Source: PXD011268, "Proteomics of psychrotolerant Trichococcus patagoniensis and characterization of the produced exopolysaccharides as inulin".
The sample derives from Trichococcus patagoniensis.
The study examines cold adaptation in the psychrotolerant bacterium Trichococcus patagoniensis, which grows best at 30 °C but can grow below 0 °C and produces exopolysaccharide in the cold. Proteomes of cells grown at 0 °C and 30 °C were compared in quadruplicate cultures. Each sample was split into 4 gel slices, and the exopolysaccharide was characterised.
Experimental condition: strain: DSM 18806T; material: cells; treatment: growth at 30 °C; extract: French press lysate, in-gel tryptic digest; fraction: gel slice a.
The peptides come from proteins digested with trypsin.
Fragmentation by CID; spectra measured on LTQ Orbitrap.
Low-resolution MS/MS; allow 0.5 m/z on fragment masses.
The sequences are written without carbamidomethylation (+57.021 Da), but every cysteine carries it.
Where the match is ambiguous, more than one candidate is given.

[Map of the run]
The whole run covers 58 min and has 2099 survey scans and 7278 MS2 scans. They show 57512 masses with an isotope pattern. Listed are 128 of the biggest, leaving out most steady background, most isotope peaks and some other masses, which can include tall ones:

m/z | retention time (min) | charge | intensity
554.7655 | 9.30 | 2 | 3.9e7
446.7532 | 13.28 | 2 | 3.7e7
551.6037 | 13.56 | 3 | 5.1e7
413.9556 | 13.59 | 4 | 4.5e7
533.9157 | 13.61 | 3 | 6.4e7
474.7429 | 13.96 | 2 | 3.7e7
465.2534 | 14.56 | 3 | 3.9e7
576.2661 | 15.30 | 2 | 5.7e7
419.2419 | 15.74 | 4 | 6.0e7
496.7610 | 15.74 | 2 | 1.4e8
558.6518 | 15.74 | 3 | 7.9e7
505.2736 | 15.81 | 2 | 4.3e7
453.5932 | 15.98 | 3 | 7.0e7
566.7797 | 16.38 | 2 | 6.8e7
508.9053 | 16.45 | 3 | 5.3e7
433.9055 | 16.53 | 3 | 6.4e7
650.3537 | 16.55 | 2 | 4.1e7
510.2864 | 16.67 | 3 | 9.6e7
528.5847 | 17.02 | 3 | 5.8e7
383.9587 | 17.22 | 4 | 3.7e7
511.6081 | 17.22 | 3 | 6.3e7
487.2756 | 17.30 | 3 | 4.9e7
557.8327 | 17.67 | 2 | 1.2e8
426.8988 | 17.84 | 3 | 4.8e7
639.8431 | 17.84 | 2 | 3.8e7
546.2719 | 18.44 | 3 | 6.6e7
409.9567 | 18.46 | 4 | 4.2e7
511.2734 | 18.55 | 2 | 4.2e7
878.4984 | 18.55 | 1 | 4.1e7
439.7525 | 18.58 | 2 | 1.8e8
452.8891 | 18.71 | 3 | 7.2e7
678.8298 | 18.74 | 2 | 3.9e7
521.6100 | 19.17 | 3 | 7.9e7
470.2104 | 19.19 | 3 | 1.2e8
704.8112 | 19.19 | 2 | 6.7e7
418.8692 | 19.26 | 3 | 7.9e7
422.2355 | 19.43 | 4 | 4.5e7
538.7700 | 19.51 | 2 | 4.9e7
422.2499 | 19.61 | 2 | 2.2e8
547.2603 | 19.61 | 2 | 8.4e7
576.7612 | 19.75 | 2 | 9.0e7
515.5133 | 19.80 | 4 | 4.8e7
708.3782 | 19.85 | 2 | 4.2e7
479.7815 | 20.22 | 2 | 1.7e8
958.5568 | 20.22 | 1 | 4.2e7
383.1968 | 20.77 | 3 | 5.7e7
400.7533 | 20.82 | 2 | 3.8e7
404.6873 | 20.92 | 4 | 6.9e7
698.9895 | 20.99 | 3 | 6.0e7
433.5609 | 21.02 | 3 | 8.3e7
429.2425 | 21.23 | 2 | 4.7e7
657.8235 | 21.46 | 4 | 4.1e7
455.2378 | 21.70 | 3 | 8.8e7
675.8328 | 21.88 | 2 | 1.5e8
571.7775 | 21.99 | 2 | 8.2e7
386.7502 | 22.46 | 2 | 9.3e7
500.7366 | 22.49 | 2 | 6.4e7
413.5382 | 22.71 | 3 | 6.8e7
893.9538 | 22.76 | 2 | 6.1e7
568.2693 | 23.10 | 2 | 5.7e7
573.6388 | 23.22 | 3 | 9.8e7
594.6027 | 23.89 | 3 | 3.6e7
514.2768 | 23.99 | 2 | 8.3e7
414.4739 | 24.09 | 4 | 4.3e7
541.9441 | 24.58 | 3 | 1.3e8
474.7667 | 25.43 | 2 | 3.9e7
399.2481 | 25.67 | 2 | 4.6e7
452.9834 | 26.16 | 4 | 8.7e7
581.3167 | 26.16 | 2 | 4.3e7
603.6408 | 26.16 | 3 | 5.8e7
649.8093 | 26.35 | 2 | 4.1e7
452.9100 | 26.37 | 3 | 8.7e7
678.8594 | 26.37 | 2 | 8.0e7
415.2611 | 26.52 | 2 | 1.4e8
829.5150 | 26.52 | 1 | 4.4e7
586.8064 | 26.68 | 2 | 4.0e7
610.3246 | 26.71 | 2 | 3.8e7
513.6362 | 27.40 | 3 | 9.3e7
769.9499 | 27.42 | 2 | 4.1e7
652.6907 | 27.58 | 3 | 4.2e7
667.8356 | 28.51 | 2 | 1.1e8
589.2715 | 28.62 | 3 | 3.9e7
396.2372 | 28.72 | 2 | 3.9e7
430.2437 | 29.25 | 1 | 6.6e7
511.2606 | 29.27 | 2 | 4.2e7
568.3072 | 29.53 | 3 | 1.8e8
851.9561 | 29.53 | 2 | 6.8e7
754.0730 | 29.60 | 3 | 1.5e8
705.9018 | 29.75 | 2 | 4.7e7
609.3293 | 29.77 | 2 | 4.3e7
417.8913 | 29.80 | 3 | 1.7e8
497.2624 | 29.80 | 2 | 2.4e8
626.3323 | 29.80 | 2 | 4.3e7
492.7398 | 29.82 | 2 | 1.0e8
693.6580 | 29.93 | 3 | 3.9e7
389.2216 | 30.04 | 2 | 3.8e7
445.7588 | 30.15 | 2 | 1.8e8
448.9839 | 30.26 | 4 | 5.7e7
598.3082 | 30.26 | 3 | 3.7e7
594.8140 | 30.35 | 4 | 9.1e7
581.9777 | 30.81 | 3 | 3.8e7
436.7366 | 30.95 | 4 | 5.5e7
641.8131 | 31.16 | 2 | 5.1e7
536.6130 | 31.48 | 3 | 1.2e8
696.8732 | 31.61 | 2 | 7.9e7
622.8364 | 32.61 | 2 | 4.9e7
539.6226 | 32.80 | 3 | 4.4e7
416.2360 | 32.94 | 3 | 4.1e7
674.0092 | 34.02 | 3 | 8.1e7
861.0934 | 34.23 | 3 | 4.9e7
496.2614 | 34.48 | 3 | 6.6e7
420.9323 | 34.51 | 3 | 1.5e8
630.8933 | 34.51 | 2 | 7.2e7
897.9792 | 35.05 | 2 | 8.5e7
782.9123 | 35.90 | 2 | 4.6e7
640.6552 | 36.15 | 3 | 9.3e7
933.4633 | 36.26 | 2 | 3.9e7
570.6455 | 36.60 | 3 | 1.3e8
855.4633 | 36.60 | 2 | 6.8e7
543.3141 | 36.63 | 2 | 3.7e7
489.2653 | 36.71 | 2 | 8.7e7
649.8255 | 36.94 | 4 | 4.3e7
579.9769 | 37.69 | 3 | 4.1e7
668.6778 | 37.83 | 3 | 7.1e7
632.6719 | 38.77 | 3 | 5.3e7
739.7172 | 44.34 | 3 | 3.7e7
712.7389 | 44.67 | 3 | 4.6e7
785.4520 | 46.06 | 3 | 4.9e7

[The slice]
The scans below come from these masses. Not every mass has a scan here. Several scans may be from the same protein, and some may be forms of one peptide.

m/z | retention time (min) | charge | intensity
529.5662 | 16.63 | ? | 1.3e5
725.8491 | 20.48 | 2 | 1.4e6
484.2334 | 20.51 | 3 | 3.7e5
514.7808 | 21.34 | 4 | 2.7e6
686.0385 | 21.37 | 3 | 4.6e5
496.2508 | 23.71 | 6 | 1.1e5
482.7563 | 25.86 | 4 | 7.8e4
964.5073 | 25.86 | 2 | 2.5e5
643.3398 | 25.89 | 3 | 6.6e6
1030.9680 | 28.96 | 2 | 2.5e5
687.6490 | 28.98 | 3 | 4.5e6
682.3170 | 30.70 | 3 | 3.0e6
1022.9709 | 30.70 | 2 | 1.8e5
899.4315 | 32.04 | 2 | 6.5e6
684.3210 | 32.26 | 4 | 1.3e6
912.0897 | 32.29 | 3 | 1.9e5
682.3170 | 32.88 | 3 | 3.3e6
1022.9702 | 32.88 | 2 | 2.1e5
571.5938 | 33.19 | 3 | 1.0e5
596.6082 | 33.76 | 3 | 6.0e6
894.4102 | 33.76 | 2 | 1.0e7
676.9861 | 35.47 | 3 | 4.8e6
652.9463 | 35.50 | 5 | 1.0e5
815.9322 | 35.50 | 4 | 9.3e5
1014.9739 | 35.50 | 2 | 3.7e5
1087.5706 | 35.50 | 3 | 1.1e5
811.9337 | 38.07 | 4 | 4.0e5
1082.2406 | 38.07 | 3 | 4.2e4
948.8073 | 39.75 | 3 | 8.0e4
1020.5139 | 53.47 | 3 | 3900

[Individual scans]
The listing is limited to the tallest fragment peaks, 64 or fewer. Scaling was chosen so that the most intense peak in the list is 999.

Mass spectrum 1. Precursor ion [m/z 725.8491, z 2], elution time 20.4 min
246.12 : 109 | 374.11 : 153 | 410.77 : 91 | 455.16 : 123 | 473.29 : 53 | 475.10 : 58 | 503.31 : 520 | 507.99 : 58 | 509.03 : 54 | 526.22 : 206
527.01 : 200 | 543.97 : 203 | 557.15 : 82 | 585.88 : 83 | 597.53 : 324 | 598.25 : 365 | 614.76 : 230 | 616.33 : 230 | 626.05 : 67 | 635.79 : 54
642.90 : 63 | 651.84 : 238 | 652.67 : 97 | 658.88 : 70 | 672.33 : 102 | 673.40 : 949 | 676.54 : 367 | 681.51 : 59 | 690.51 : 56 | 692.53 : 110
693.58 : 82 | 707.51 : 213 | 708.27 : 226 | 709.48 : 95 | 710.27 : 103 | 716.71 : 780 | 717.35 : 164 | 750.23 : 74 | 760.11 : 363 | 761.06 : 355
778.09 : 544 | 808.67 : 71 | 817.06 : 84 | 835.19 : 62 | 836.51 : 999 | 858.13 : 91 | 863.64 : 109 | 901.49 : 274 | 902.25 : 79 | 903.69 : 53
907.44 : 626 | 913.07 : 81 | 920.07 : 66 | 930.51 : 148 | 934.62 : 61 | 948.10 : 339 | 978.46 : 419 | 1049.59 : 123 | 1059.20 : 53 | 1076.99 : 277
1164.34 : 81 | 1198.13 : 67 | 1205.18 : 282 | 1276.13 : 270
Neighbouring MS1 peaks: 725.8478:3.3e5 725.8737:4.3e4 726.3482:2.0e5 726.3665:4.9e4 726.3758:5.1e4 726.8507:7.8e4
Fragment ions:
246.12  y2
374.11  y3
503.31  y4
616.33  y5
673.40  y6
836.51  y7
907.44  y8
978.46  y9
1049.59  y10
1164.34  y11
690.51  y13++
473.29  b5
543.97  b6
778.09  b8
835.19  b9
948.10  b10
1205.18  b12
455.16  b5-H2O
526.22  b6-H2O
760.11  b8-H2O
1059.20  b11-H2O
750.23  a8
716.71  p-H2O++
Peptide candidates:
#1 ANTDAAAYGIEQAR (0.99)
From: NADH:ubiquinone reductase (non-electrogenic) (C8U37_11119, A0A2T5IJB6)

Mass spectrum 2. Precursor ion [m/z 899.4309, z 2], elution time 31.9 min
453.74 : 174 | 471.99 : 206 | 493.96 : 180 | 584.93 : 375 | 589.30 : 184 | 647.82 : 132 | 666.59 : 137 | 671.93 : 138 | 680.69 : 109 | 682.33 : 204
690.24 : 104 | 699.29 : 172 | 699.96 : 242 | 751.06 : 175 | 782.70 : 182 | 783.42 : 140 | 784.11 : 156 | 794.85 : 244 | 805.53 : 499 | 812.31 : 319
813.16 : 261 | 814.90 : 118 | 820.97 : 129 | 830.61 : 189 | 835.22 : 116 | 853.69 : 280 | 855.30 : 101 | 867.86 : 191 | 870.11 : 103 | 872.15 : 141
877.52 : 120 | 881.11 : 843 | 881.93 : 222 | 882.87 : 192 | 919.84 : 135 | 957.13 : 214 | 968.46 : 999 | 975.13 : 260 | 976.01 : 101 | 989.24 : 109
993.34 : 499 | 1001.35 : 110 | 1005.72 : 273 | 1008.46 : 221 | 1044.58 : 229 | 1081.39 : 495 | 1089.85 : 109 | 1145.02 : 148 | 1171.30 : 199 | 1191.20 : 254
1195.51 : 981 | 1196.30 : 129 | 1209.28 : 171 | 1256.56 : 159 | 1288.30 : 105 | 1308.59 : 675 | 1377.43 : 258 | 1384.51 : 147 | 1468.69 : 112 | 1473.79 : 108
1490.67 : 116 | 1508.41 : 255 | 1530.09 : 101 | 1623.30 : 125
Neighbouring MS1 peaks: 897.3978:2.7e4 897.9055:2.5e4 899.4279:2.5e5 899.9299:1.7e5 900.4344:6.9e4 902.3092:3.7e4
Fragment ions:
589.30  y5
690.24  y6
805.53  y7
968.46  y8
1081.39  y9
1195.51  y10
1308.59  y11
993.34  b9
699.29  b7-H2O
812.31  b8-H2O
1377.43  b13-H2O
1490.67  b14-H2O
Peptide candidates:
#1 ETSTALNLYDTDAIDR (0.99)
From: Oligopeptide transport system substrate-binding protein (C8U37_10833, A0A2T5IKW5)

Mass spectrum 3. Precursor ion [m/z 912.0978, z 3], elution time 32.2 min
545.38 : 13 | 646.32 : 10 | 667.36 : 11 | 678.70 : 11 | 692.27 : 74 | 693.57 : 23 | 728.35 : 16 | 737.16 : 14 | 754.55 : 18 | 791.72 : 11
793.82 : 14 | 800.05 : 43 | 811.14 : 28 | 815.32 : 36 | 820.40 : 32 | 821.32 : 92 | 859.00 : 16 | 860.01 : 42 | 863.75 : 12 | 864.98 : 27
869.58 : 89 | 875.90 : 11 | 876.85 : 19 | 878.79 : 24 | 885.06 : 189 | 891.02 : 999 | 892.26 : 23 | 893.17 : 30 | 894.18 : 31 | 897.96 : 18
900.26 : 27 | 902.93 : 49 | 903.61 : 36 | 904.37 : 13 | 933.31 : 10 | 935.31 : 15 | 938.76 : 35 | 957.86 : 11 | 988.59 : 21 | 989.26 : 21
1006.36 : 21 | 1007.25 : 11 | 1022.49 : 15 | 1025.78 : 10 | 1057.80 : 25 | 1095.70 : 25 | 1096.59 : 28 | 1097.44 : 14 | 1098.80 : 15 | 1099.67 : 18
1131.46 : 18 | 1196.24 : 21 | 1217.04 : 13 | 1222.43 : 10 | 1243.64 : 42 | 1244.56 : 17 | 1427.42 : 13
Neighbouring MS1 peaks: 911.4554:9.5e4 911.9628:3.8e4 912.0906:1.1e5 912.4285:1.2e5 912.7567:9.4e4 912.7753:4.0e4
Fragment ions:
692.27  y5
820.40  y6
1096.59  y8
1243.64  y9
864.98  y14++
938.76  y15++
1057.80  y17++
821.32  y20+++
1006.36  b9
1095.70  b19++
1007.25  b9 13C
1097.44  y8 13C
1244.56  y9 13C
Peptide candidates:
#1 TGDAEM(+15.99)HTM(+15.99)PTSTVFYLKFNQQR (0.99)
From: Oligopeptide transport system substrate-binding protein (C8U37_10833, A0A2T5IKW5)

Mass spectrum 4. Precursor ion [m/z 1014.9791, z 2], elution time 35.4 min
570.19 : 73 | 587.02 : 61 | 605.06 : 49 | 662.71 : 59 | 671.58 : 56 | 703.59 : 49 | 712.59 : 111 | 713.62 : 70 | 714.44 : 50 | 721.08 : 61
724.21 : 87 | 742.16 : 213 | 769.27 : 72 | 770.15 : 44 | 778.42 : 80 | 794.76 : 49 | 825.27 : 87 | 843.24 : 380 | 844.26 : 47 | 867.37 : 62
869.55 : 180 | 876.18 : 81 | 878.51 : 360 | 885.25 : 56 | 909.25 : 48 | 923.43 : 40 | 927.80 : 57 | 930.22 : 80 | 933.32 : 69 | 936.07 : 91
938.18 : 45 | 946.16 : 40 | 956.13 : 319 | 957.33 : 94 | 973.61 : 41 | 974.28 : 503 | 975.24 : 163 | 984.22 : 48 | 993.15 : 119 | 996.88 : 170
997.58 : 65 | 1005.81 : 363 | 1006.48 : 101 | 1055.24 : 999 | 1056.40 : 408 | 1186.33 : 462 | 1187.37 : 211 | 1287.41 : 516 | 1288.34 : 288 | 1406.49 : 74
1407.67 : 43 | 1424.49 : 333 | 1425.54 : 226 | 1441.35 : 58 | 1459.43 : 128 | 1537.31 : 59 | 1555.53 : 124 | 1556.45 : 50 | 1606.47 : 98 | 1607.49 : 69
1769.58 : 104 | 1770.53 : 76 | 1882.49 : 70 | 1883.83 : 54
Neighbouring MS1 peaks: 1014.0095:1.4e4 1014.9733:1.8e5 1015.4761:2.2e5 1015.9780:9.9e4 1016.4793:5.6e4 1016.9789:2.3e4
Fragment ions:
570.19  y4
1055.24  y9
1186.33  y10
1287.41  y11
1424.49  y12
712.59  y12++
1555.53  y13
778.42  y13++
878.51  y15++
936.07  y16++
605.06  b6
742.16  b7
843.24  b8
974.28  b9
1459.43  b14
1606.47  b15
1769.58  b16
1882.49  b17
1406.49  y12-H2O
769.27  y13-H2O++
587.02  b6-H2O
724.21  b7-H2O
825.27  b8-H2O
956.13  b9-H2O
1441.35  b14-H2O
946.16  a9
1005.81  p-H2O++
844.26  b8 13C
975.24  b9 13C
1056.40  y9 13C
1187.37  y10 13C
1288.34  y11 13C
1407.67  y12-H2O 13C
1425.54  y12 13C
1556.45  y13 13C
1607.49  b15 13C
1770.53  b16 13C
Peptide candidates:
#1 TGDAEMHTMPTSTVFYLK (0.99)
From: Oligopeptide transport system substrate-binding protein (C8U37_10833, A0A2T5IKW5)

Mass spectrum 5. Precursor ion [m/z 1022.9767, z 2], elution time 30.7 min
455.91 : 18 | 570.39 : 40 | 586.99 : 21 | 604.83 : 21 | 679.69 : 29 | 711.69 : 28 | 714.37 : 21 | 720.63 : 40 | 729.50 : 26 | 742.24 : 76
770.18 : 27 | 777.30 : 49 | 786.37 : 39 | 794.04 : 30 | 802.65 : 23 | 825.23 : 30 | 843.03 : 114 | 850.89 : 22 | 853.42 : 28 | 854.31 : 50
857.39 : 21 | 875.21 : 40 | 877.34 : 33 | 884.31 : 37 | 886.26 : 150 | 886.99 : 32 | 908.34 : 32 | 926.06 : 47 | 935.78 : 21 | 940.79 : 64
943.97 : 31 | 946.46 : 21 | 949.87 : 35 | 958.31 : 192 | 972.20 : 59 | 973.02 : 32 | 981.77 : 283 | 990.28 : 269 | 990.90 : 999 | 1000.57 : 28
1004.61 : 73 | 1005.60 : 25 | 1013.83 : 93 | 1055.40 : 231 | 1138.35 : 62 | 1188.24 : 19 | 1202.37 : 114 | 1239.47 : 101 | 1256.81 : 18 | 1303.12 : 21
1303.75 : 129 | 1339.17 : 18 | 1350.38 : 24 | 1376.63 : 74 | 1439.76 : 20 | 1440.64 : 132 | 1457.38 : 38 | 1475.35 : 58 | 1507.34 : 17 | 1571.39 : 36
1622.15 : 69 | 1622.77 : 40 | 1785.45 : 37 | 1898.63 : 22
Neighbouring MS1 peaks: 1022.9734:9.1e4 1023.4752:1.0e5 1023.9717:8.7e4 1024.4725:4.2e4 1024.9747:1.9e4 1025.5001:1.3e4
Compared with scan 4, this peptide measures about 16.00 Da heavier. The peaks in common include scan 4's b7, b8, y4 and y9. Shifted by that mass: that scan's b9 to 990.28, b14 to 1475.35, b15 to 1622.77, b17 to 1898.63, y10 to 1202.37.
Fragment ions:
570.39  y4
770.18  y6
857.39  y7
958.31  y8
1055.40  y9
1202.37  y10
1303.75  y11
1440.64  y12
786.37  y13++
850.89  y14++
886.26  y15++
943.97  y16++
742.24  b7
843.03  b8
990.28  b9
1188.24  b11
1376.63  b13
1475.35  b14
1622.77  b15
1898.63  b17
586.99  b6-H2O
825.23  b8-H2O
972.20  b9-H2O
1457.38  b14-H2O
714.37  a7
1013.83  p-H2O++
973.02  b9-H2O 13C
Peptide candidates:
#1 TGDAEMHTM(+15.99)PTSTVFYLK (0.99)
From: Oligopeptide transport system substrate-binding protein (C8U37_10833, A0A2T5IKW5)

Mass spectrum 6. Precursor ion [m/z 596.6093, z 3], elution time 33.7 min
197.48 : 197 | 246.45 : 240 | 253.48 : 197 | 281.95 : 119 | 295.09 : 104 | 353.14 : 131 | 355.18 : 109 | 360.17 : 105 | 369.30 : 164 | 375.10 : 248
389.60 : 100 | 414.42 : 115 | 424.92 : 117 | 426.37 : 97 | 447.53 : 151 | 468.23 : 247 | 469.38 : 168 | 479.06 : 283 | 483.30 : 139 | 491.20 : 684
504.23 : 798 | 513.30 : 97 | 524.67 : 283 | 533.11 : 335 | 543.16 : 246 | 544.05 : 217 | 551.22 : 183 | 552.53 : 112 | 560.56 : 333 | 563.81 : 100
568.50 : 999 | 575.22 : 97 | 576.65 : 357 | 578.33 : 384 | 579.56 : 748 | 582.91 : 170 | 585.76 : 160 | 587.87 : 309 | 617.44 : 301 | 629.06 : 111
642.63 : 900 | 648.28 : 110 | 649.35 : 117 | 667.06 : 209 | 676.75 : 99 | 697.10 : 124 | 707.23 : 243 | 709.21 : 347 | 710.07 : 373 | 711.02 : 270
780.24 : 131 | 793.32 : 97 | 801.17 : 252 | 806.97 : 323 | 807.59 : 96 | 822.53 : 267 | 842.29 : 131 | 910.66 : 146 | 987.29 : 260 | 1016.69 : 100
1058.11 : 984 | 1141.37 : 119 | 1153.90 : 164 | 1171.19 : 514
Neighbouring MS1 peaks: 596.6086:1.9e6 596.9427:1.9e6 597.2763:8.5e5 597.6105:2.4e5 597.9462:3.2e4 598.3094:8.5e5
Fragment ions:
375.10  y3
504.23  y4
617.44  y5
801.17  y7
697.10  y12++
822.53  y14++
709.21  b7
987.29  b9
1058.11  b10
1171.19  b11
642.63  b12++
707.23  b13++
807.59  b15++
491.20  b5-H2O
Peptide candidates:
#1 SGYSNAEYDALIEEAR (0.99)
From: Oligopeptide transport system substrate-binding protein (C8U37_10833, A0A2T5IKW5)

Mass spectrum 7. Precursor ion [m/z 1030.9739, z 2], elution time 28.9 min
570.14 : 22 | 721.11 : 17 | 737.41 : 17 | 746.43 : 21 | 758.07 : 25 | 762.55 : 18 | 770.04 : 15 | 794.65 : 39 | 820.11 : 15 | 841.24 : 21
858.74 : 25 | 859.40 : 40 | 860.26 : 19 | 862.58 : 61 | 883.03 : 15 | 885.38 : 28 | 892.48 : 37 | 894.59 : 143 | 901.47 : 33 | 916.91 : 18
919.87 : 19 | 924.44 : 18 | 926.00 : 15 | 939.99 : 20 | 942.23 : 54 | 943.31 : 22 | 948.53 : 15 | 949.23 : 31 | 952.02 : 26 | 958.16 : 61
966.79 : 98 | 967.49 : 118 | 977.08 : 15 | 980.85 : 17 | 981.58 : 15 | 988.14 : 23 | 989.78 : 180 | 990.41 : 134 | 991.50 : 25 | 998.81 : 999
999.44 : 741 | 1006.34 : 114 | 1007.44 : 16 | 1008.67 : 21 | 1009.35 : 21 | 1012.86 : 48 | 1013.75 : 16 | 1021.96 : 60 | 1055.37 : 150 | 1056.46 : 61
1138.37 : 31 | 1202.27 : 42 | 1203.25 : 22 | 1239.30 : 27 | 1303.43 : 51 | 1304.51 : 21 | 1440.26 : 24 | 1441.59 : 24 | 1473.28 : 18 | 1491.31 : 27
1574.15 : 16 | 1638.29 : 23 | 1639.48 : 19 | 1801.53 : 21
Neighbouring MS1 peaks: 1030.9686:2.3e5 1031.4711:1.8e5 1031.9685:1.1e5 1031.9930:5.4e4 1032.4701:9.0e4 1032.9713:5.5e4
Compared with scan 5, the neutral mass is about 15.99 Da heavier. The peaks in common include that scan's y4, y9, y10 and y11. Moved by the same mass, divided by the ion's charge: that scan's b7 to 758.07, b9 to 1006.34, b14 to 1491.31, b15 to 1638.29, y14++ to 858.74.
Fragment ions:
570.14  y4
1055.37  y9
1202.27  y10
1303.43  y11
858.74  y14++
894.59  y15++
952.02  y16++
758.07  b7
1006.34  b9
1491.31  b14
1638.29  b15
1801.53  b16
841.24  b8-H2O
988.14  b9-H2O
1021.96  p-H2O++
1007.44  b9 13C
1056.46  y9 13C
1203.25  y10 13C
1304.51  y11 13C
1639.48  b15 13C
Peptide candidates:
#1 TGDAEM(+15.99)HTM(+15.99)PTSTVFYLK (0.99)
From: Oligopeptide transport system substrate-binding protein (C8U37_10833, A0A2T5IKW5)

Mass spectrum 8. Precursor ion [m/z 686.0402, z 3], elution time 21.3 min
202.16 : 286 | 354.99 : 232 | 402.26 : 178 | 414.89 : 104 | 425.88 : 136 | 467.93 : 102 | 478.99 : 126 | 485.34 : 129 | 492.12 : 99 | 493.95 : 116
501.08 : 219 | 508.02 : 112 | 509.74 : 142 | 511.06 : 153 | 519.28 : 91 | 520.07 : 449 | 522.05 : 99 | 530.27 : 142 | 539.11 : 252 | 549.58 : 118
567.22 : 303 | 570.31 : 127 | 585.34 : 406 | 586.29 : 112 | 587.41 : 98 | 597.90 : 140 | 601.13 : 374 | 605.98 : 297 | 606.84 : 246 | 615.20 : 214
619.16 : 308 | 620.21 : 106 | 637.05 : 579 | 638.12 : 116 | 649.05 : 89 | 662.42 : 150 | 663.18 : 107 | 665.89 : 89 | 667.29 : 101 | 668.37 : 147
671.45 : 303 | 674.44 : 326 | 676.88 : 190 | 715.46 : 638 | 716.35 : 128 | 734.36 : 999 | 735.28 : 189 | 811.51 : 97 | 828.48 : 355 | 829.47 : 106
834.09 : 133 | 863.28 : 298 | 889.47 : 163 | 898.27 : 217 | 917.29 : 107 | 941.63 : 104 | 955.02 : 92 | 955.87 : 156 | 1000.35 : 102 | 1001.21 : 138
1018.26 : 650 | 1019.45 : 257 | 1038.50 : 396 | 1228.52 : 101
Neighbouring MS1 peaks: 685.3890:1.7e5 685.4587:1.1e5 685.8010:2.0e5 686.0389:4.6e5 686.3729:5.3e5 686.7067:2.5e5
Fragment ions:
530.27  y4
601.13  y5
715.46  y6
828.48  y7
414.89  y7++
941.63  y8
1038.50  y9
520.07  y9++
570.31  y10++
834.09  y14++
898.27  y15++
955.02  y16++
637.05  y16+++
674.44  b5
402.26  b6++
917.29  b7
1018.26  b8
509.74  b8++
1228.52  b10
615.20  b10++
671.45  b11++
955.87  b16++
1000.35  b8-H2O
605.98  b10-H2O++
662.42  b11-H2O++
716.35  y6 13C
829.47  y7 13C
1019.45  b8 13C
Peptide candidates:
#1 FNQQRENTPLLNANIRK (0.99)
From: Oligopeptide transport system substrate-binding protein (C8U37_10833, A0A2T5IKW5)

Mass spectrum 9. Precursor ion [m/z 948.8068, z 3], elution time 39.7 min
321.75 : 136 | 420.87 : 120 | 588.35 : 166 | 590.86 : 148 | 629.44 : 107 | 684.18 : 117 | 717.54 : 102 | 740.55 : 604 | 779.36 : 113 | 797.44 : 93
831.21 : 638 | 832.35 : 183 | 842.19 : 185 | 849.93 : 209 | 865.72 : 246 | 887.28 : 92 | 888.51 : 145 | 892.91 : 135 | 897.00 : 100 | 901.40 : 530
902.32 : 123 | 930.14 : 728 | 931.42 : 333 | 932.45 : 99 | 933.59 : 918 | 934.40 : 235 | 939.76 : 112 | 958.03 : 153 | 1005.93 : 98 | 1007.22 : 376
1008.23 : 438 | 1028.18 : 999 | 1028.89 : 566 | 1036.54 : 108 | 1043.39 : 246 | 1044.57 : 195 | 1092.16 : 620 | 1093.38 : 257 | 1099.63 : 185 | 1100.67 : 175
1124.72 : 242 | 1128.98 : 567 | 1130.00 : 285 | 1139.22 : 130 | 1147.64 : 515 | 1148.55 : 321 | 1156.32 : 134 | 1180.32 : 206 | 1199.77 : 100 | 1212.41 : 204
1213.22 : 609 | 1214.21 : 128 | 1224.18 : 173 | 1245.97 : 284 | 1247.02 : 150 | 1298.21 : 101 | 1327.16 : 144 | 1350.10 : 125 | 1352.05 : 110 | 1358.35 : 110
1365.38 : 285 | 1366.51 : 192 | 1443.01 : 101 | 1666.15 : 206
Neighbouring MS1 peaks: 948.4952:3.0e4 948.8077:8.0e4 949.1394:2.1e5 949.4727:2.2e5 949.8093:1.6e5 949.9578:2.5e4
Fragment ions:
831.21  y7
930.14  y8
1043.39  y9
1180.32  y10
590.86  y10++
684.18  y12++
740.55  y13++
1028.18  y18++
1092.16  y19++
1156.32  y20++
1212.41  y21++
321.75  b3
420.87  b4
887.28  b8
1365.38  b12
901.40  b16++
958.03  b17++
1007.22  b18++
1128.98  b21++
1350.10  b24++
832.35  y7 13C
1044.57  y9 13C
Peptide candidates:
#1 SYAVLQKPYVTDLGEHLVGADYS(+27.99)YK (0.85)
#2 something unlisted (0.15)
From: Oligopeptide transport system substrate-binding protein (C8U37_10833, A0A2T5IKW5)

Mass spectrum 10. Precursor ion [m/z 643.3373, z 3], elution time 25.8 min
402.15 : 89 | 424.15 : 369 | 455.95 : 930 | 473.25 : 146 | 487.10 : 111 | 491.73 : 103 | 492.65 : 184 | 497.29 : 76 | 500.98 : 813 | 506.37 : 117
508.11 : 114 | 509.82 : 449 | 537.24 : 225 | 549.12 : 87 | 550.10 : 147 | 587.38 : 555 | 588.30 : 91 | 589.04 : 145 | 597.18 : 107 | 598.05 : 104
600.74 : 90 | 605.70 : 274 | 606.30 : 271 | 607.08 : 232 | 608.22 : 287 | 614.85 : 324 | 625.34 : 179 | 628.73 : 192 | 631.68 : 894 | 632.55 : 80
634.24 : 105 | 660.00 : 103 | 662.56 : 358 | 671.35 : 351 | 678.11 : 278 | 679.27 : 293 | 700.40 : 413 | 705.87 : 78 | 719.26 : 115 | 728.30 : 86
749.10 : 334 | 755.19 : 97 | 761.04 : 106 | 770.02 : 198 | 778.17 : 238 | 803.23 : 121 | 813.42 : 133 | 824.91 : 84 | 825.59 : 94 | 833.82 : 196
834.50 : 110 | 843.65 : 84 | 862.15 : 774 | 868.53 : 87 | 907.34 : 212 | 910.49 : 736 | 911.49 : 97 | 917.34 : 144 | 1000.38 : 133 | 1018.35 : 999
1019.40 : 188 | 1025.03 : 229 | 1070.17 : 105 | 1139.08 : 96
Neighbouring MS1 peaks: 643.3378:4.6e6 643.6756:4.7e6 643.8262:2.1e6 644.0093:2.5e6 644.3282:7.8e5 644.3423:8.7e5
Relative to scan 8, this peptide measures about 128.11 Da lighter. The peaks in common include scan 8's b7, b8, b8++, b10++ and b11++. Moved by the same mass: scan 8's y4 to 402.15 (y3 here), y5 to 473.25 (y4 here), y6 to 587.38 (y5 here), y7 to 700.40 (y6 here), y8 to 813.42 (y7 here).
Fragment ions:
402.15  y3
473.25  y4
587.38  y5
700.40  y6
813.42  y7
910.49  y8
455.95  y8++
506.37  y9++
705.87  y12++
770.02  y13++
833.82  y14++
803.23  b6
917.34  b7
1018.35  b8
509.82  b8++
614.85  b10++
671.35  b11++
728.30  b12++
497.29  y9-H2O++
662.56  b11-H2O++
588.30  y5 13C
911.49  y8 13C
1019.40  b8 13C
Peptide candidates:
#1 FNQQRENTPLLNANIR (0.90)
From: Oligopeptide transport system substrate-binding protein (C8U37_10833, A0A2T5IKW5)

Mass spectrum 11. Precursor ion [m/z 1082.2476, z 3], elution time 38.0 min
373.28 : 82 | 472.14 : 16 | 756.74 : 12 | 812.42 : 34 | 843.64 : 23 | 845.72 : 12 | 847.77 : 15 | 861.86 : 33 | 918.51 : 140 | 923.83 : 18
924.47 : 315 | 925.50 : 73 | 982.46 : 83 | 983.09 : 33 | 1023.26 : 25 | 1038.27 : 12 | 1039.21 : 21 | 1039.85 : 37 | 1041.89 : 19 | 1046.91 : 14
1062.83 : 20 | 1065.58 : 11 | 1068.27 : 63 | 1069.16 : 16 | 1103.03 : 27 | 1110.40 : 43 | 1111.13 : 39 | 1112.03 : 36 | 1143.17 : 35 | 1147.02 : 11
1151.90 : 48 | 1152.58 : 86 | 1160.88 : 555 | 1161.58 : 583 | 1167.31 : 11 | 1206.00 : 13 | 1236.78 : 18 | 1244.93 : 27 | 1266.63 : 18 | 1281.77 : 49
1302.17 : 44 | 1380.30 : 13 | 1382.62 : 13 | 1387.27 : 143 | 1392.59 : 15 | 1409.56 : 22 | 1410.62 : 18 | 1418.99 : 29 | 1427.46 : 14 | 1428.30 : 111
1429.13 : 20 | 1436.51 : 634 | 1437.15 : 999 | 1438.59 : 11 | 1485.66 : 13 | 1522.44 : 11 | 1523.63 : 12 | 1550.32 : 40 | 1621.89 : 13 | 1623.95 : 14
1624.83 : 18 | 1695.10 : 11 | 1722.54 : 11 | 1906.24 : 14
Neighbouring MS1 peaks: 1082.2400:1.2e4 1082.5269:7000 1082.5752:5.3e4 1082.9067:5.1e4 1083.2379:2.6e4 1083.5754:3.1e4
Fragment ions:
373.28  y3
924.47  y9
1110.40  y11
1281.77  y13
1621.89  y16
812.42  b15++
861.86  b16++
982.46  b18++
1068.27  b20++
1161.58  b22++
1302.17  b25++
1387.27  b27++
1437.15  b28++
918.51  y18++ or b17++
1152.58  b22-NH3++ or b22-H2O++
925.50  y9 13C
Peptide candidates:
#1 KALAMAFDKQAYADVVLQNGSVPANGLVPEK (0.99)
From: Oligopeptide transport system substrate-binding protein (C8U37_10833, A0A2T5IKW5)

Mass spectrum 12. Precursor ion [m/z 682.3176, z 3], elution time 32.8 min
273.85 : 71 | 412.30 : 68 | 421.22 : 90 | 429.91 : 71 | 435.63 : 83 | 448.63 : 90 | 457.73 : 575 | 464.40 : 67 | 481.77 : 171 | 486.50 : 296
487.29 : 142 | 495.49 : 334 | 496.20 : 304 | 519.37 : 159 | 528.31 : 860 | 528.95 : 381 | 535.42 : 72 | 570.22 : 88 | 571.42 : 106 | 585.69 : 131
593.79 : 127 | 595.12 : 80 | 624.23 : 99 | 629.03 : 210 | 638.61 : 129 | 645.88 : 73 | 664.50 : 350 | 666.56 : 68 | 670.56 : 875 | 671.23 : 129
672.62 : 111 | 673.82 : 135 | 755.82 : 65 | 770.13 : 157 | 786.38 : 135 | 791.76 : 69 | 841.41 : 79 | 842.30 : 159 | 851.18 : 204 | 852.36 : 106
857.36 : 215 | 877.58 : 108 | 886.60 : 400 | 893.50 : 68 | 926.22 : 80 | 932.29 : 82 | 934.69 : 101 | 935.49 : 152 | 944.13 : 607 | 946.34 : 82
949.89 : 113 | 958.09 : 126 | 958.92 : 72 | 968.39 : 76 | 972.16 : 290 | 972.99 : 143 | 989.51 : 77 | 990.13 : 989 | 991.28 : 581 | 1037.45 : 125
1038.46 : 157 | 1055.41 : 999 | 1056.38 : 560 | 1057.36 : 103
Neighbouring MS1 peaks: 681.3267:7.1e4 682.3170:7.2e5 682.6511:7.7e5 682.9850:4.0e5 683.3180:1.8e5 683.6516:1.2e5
Same neutral mass as scan 5, in a different charge state, but 2 min later. A modification may sit on another residue here, which would move the fragments between the two sites. Recurring here: scan 5's y4, y6, y7, y9, y13++, y14++, y15++ and y16++.
Fragment ions:
570.22  y4
770.13  y6
857.36  y7
1055.41  y9
528.31  y9++
593.79  y10++
786.38  y13++
851.18  y14++
886.60  y15++
944.13  y16++
273.85  b3
429.91  b8++
990.13  b9
495.49  b9++
595.12  b11++
638.61  b12++
893.50  b16++
949.89  b17++
486.50  b9-H2O++
972.16  y17++ or b9-H2O
991.28  b9 13C
1056.38  y9 13C
Peptide candidates:
#1 TGDAEM(+15.99)HTMPTSTVFYLK (0.95)
From: Oligopeptide transport system substrate-binding protein (C8U37_10833, A0A2T5IKW5)

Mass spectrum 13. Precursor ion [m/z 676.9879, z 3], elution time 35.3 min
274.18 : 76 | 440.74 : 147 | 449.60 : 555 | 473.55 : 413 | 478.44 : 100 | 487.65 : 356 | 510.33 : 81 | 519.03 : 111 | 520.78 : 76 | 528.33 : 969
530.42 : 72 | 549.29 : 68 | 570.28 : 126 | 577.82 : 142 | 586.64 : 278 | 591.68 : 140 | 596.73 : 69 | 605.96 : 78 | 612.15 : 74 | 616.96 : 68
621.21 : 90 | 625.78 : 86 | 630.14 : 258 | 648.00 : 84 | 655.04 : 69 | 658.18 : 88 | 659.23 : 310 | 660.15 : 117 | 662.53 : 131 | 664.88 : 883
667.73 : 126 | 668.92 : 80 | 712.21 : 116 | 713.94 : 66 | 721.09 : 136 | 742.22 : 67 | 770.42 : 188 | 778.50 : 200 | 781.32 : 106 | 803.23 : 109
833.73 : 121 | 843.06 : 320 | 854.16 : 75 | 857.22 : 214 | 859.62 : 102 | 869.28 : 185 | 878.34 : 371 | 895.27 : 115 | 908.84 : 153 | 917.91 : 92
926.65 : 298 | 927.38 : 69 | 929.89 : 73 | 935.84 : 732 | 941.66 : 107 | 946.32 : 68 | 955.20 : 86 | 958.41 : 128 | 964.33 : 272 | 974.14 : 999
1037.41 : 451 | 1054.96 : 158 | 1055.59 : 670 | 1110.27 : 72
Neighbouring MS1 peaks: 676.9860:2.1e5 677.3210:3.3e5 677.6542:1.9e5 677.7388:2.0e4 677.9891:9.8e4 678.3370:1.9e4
The same neutral mass as scan 4, at another charge and at about the same time. The peaks in common include that scan's b7, b9, y4, y9, y13++, y15++ and y16++.
Fragment ions:
570.28  y4
770.42  y6
857.22  y7
958.41  y8
1055.59  y9
528.33  y9++
778.50  y13++
878.34  y15++
935.84  y16++
964.33  y17++
742.22  b7
974.14  b9
487.65  b9++
586.64  b11++
630.14  b12++
941.66  b17++
577.82  b11-H2O++
621.21  b12-H2O++
721.09  b14-H2O++
843.06  b8 or y14++
Peptide candidates:
#1 TGDAEMHTMPTSTVFYLK (0.99)
From: Oligopeptide transport system substrate-binding protein (C8U37_10833, A0A2T5IKW5)

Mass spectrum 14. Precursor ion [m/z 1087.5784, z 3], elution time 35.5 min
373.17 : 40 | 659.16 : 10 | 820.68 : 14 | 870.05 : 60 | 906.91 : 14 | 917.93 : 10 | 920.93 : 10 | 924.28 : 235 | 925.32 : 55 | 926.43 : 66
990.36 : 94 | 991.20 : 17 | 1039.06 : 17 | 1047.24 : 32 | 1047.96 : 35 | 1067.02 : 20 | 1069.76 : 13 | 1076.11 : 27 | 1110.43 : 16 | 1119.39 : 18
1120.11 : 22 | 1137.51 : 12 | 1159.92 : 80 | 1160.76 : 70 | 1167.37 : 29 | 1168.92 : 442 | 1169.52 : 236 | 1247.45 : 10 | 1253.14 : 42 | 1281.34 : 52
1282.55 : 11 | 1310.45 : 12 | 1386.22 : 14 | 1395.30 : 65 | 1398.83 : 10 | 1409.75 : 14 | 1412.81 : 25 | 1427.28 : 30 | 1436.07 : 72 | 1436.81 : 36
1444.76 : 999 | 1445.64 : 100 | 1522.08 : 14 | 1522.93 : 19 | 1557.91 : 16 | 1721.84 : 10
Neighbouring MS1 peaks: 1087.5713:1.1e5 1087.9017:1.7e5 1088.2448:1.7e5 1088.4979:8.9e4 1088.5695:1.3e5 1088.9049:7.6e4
Relative to scan 11, the neutral mass is about 15.99 Da heavier. The peaks in common include scan 11's y3, y9 and y13. Shifted by that mass, divided by the ion's charge: scan 11's b16++ to 870.05, b18++ to 990.36, b20++ to 1076.11, b27++ to 1395.30, b28++ to 1444.76.
Fragment ions:
373.17  y3
924.28  y9
1167.37  y12
1281.34  y13
870.05  b16++
926.43  b17++
990.36  b18++
1047.96  b19++
1076.11  b20++
1168.92  b22++
1253.14  b24++
1395.30  b27++
1444.76  b28++
1159.92  b22-H2O++
925.32  y9 13C
Peptide candidates:
#1 KALAM(+15.99)AFDKQAYADVVLQNGSVPANGLVPEK (0.90)
From: Oligopeptide transport system substrate-binding protein (C8U37_10833, A0A2T5IKW5)

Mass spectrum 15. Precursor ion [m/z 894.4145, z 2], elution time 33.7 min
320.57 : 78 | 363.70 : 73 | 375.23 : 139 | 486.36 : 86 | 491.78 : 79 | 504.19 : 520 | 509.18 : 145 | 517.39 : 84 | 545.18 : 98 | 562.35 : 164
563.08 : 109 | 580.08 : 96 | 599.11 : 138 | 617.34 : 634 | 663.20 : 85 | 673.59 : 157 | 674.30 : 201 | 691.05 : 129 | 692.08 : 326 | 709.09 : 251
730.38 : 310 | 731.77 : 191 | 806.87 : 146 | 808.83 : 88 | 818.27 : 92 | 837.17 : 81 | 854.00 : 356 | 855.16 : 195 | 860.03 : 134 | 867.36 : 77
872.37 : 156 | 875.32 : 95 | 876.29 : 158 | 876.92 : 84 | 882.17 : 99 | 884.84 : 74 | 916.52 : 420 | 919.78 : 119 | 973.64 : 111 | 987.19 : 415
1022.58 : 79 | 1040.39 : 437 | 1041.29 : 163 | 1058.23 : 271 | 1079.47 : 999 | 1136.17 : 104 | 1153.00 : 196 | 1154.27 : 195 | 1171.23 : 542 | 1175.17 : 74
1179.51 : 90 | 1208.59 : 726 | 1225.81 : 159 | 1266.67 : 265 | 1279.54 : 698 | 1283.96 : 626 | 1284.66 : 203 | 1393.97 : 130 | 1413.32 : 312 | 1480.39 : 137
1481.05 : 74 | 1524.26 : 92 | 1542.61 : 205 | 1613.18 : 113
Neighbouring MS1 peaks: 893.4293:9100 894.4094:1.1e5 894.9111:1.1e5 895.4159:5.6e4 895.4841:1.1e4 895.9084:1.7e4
The same neutral mass as scan 6, at another charge and at about the same time. Shared peaks include scan 6's b7, b9, b10, b11, y3, y4 and y5.
Fragment ions:
375.23  y3
504.19  y4
617.34  y5
730.38  y6
916.52  y8
1079.47  y9
1208.59  y10
1279.54  y11
1480.39  y13
509.18  b5
580.08  b6
709.09  b7
872.37  b8
987.19  b9
1058.23  b10
1171.23  b11
1284.66  b12
1413.32  b13
1542.61  b14
562.35  b6-H2O
563.08  b6-NH3
691.05  b7-H2O
692.08  b7-NH3
1040.39  b10-H2O
1154.27  b11-NH3
Peptide candidates:
#1 SGYSNAEYDALIEEAR (0.99)
From: Oligopeptide transport system substrate-binding protein (C8U37_10833, A0A2T5IKW5)

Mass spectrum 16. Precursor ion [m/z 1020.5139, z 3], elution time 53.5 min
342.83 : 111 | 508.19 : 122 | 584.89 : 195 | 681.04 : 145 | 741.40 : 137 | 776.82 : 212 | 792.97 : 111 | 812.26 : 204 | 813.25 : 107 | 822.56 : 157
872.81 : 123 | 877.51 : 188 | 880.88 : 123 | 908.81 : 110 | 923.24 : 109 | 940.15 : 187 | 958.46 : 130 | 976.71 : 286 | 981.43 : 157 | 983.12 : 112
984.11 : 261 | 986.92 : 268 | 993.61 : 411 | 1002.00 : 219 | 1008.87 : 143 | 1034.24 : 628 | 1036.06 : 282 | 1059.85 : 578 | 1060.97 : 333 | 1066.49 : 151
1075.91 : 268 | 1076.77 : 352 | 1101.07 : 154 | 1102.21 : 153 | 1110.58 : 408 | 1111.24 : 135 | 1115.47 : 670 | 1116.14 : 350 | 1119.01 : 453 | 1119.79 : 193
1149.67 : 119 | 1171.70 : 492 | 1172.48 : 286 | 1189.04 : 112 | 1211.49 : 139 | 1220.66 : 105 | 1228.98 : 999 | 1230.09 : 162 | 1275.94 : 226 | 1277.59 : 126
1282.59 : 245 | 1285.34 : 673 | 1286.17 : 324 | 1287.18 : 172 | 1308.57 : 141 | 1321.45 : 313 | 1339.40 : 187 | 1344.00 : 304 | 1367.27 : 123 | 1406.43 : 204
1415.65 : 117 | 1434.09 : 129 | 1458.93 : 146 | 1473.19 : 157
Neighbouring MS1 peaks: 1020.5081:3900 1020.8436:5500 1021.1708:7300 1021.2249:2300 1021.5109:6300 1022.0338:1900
Fragment ions:
822.56  y7
923.24  y8
1149.67  y10
776.82  y13++
976.71  y17++
1034.24  y18++
1115.47  y19++
1228.98  y21++
1321.45  y23++
1415.65  y25++
993.61  b9
1344.00  b24++
1110.58  b20-H2O++
812.26  b15++ or b8-H2O
1285.34  b23-H2O++ or y22++
Peptide candidates:
#1 ETSTALNLYDTDAIDRMILTGEYVAQR (0.99)
From: Oligopeptide transport system substrate-binding protein (C8U37_10833, A0A2T5IKW5)

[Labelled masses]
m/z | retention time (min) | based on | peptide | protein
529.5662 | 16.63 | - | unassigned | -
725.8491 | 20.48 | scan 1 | ANTDAAAYGIEQAR | NADH:ubiquinone reductase (non-electrogenic) (A0A2T5IJB6)
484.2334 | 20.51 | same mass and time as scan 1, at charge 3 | ANTDAAAYGIEQAR | NADH:ubiquinone reductase (non-electrogenic) (A0A2T5IJB6)
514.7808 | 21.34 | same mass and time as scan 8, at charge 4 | FNQQRENTPLLNANIRK | Oligopeptide transport system substrate-binding protein (A0A2T5IKW5)
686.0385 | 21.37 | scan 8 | FNQQRENTPLLNANIRK | Oligopeptide transport system substrate-binding protein (A0A2T5IKW5)
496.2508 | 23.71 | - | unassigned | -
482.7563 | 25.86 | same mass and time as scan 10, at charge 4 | FNQQRENTPLLNANIR | Oligopeptide transport system substrate-binding protein (A0A2T5IKW5)
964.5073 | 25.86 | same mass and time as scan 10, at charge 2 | FNQQRENTPLLNANIR | Oligopeptide transport system substrate-binding protein (A0A2T5IKW5)
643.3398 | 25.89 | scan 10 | FNQQRENTPLLNANIR | Oligopeptide transport system substrate-binding protein (A0A2T5IKW5)
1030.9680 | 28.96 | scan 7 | TGDAEM(+15.99)HTM(+15.99)PTSTVFYLK | Oligopeptide transport system substrate-binding protein (A0A2T5IKW5)
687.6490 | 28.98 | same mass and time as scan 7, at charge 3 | TGDAEM(+15.99)HTM(+15.99)PTSTVFYLK | Oligopeptide transport system substrate-binding protein (A0A2T5IKW5)
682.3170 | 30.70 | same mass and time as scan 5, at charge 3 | TGDAEMHTM(+15.99)PTSTVFYLK | Oligopeptide transport system substrate-binding protein (A0A2T5IKW5)
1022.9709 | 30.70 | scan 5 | TGDAEMHTM(+15.99)PTSTVFYLK | Oligopeptide transport system substrate-binding protein (A0A2T5IKW5)
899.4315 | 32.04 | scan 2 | ETSTALNLYDTDAIDR | Oligopeptide transport system substrate-binding protein (A0A2T5IKW5)
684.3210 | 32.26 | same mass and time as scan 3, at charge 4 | TGDAEM(+15.99)HTM(+15.99)PTSTVFYLKFNQQR | Oligopeptide transport system substrate-binding protein (A0A2T5IKW5)
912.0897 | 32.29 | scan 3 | TGDAEM(+15.99)HTM(+15.99)PTSTVFYLKFNQQR | Oligopeptide transport system substrate-binding protein (A0A2T5IKW5)
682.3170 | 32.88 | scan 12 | TGDAEM(+15.99)HTMPTSTVFYLK | Oligopeptide transport system substrate-binding protein (A0A2T5IKW5)
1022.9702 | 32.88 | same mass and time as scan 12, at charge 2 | TGDAEM(+15.99)HTMPTSTVFYLK | Oligopeptide transport system substrate-binding protein (A0A2T5IKW5)
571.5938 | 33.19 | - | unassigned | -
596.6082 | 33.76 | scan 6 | SGYSNAEYDALIEEAR | Oligopeptide transport system substrate-binding protein (A0A2T5IKW5)
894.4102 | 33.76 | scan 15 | SGYSNAEYDALIEEAR | Oligopeptide transport system substrate-binding protein (A0A2T5IKW5)
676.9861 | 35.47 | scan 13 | TGDAEMHTMPTSTVFYLK | Oligopeptide transport system substrate-binding protein (A0A2T5IKW5)
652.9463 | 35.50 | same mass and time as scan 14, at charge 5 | KALAM(+15.99)AFDKQAYADVVLQNGSVPANGLVPEK | Oligopeptide transport system substrate-binding protein (A0A2T5IKW5)
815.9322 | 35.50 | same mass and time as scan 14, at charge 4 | KALAM(+15.99)AFDKQAYADVVLQNGSVPANGLVPEK | Oligopeptide transport system substrate-binding protein (A0A2T5IKW5)
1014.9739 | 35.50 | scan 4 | TGDAEMHTMPTSTVFYLK | Oligopeptide transport system substrate-binding protein (A0A2T5IKW5)
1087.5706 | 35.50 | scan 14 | KALAM(+15.99)AFDKQAYADVVLQNGSVPANGLVPEK | Oligopeptide transport system substrate-binding protein (A0A2T5IKW5)
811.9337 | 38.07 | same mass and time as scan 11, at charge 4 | KALAMAFDKQAYADVVLQNGSVPANGLVPEK | Oligopeptide transport system substrate-binding protein (A0A2T5IKW5)
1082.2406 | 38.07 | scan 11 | KALAMAFDKQAYADVVLQNGSVPANGLVPEK | Oligopeptide transport system substrate-binding protein (A0A2T5IKW5)
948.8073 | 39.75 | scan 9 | SYAVLQKPYVTDLGEHLVGADYS(+27.99)YK | Oligopeptide transport system substrate-binding protein (A0A2T5IKW5)
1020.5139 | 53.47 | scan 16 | ETSTALNLYDTDAIDRMILTGEYVAQR | Oligopeptide transport system substrate-binding protein (A0A2T5IKW5)

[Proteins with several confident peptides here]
- Scans 2, 3, 4, 5, 6, 7, 8, 9, 10, 11, 12, 13, 14, 15 and 16: 9 peptides of Oligopeptide transport system substrate-binding protein (C8U37_10833, A0A2T5IKW5). These scans cover residues 261-352, 475-490 and 523-547 of its 558 residues.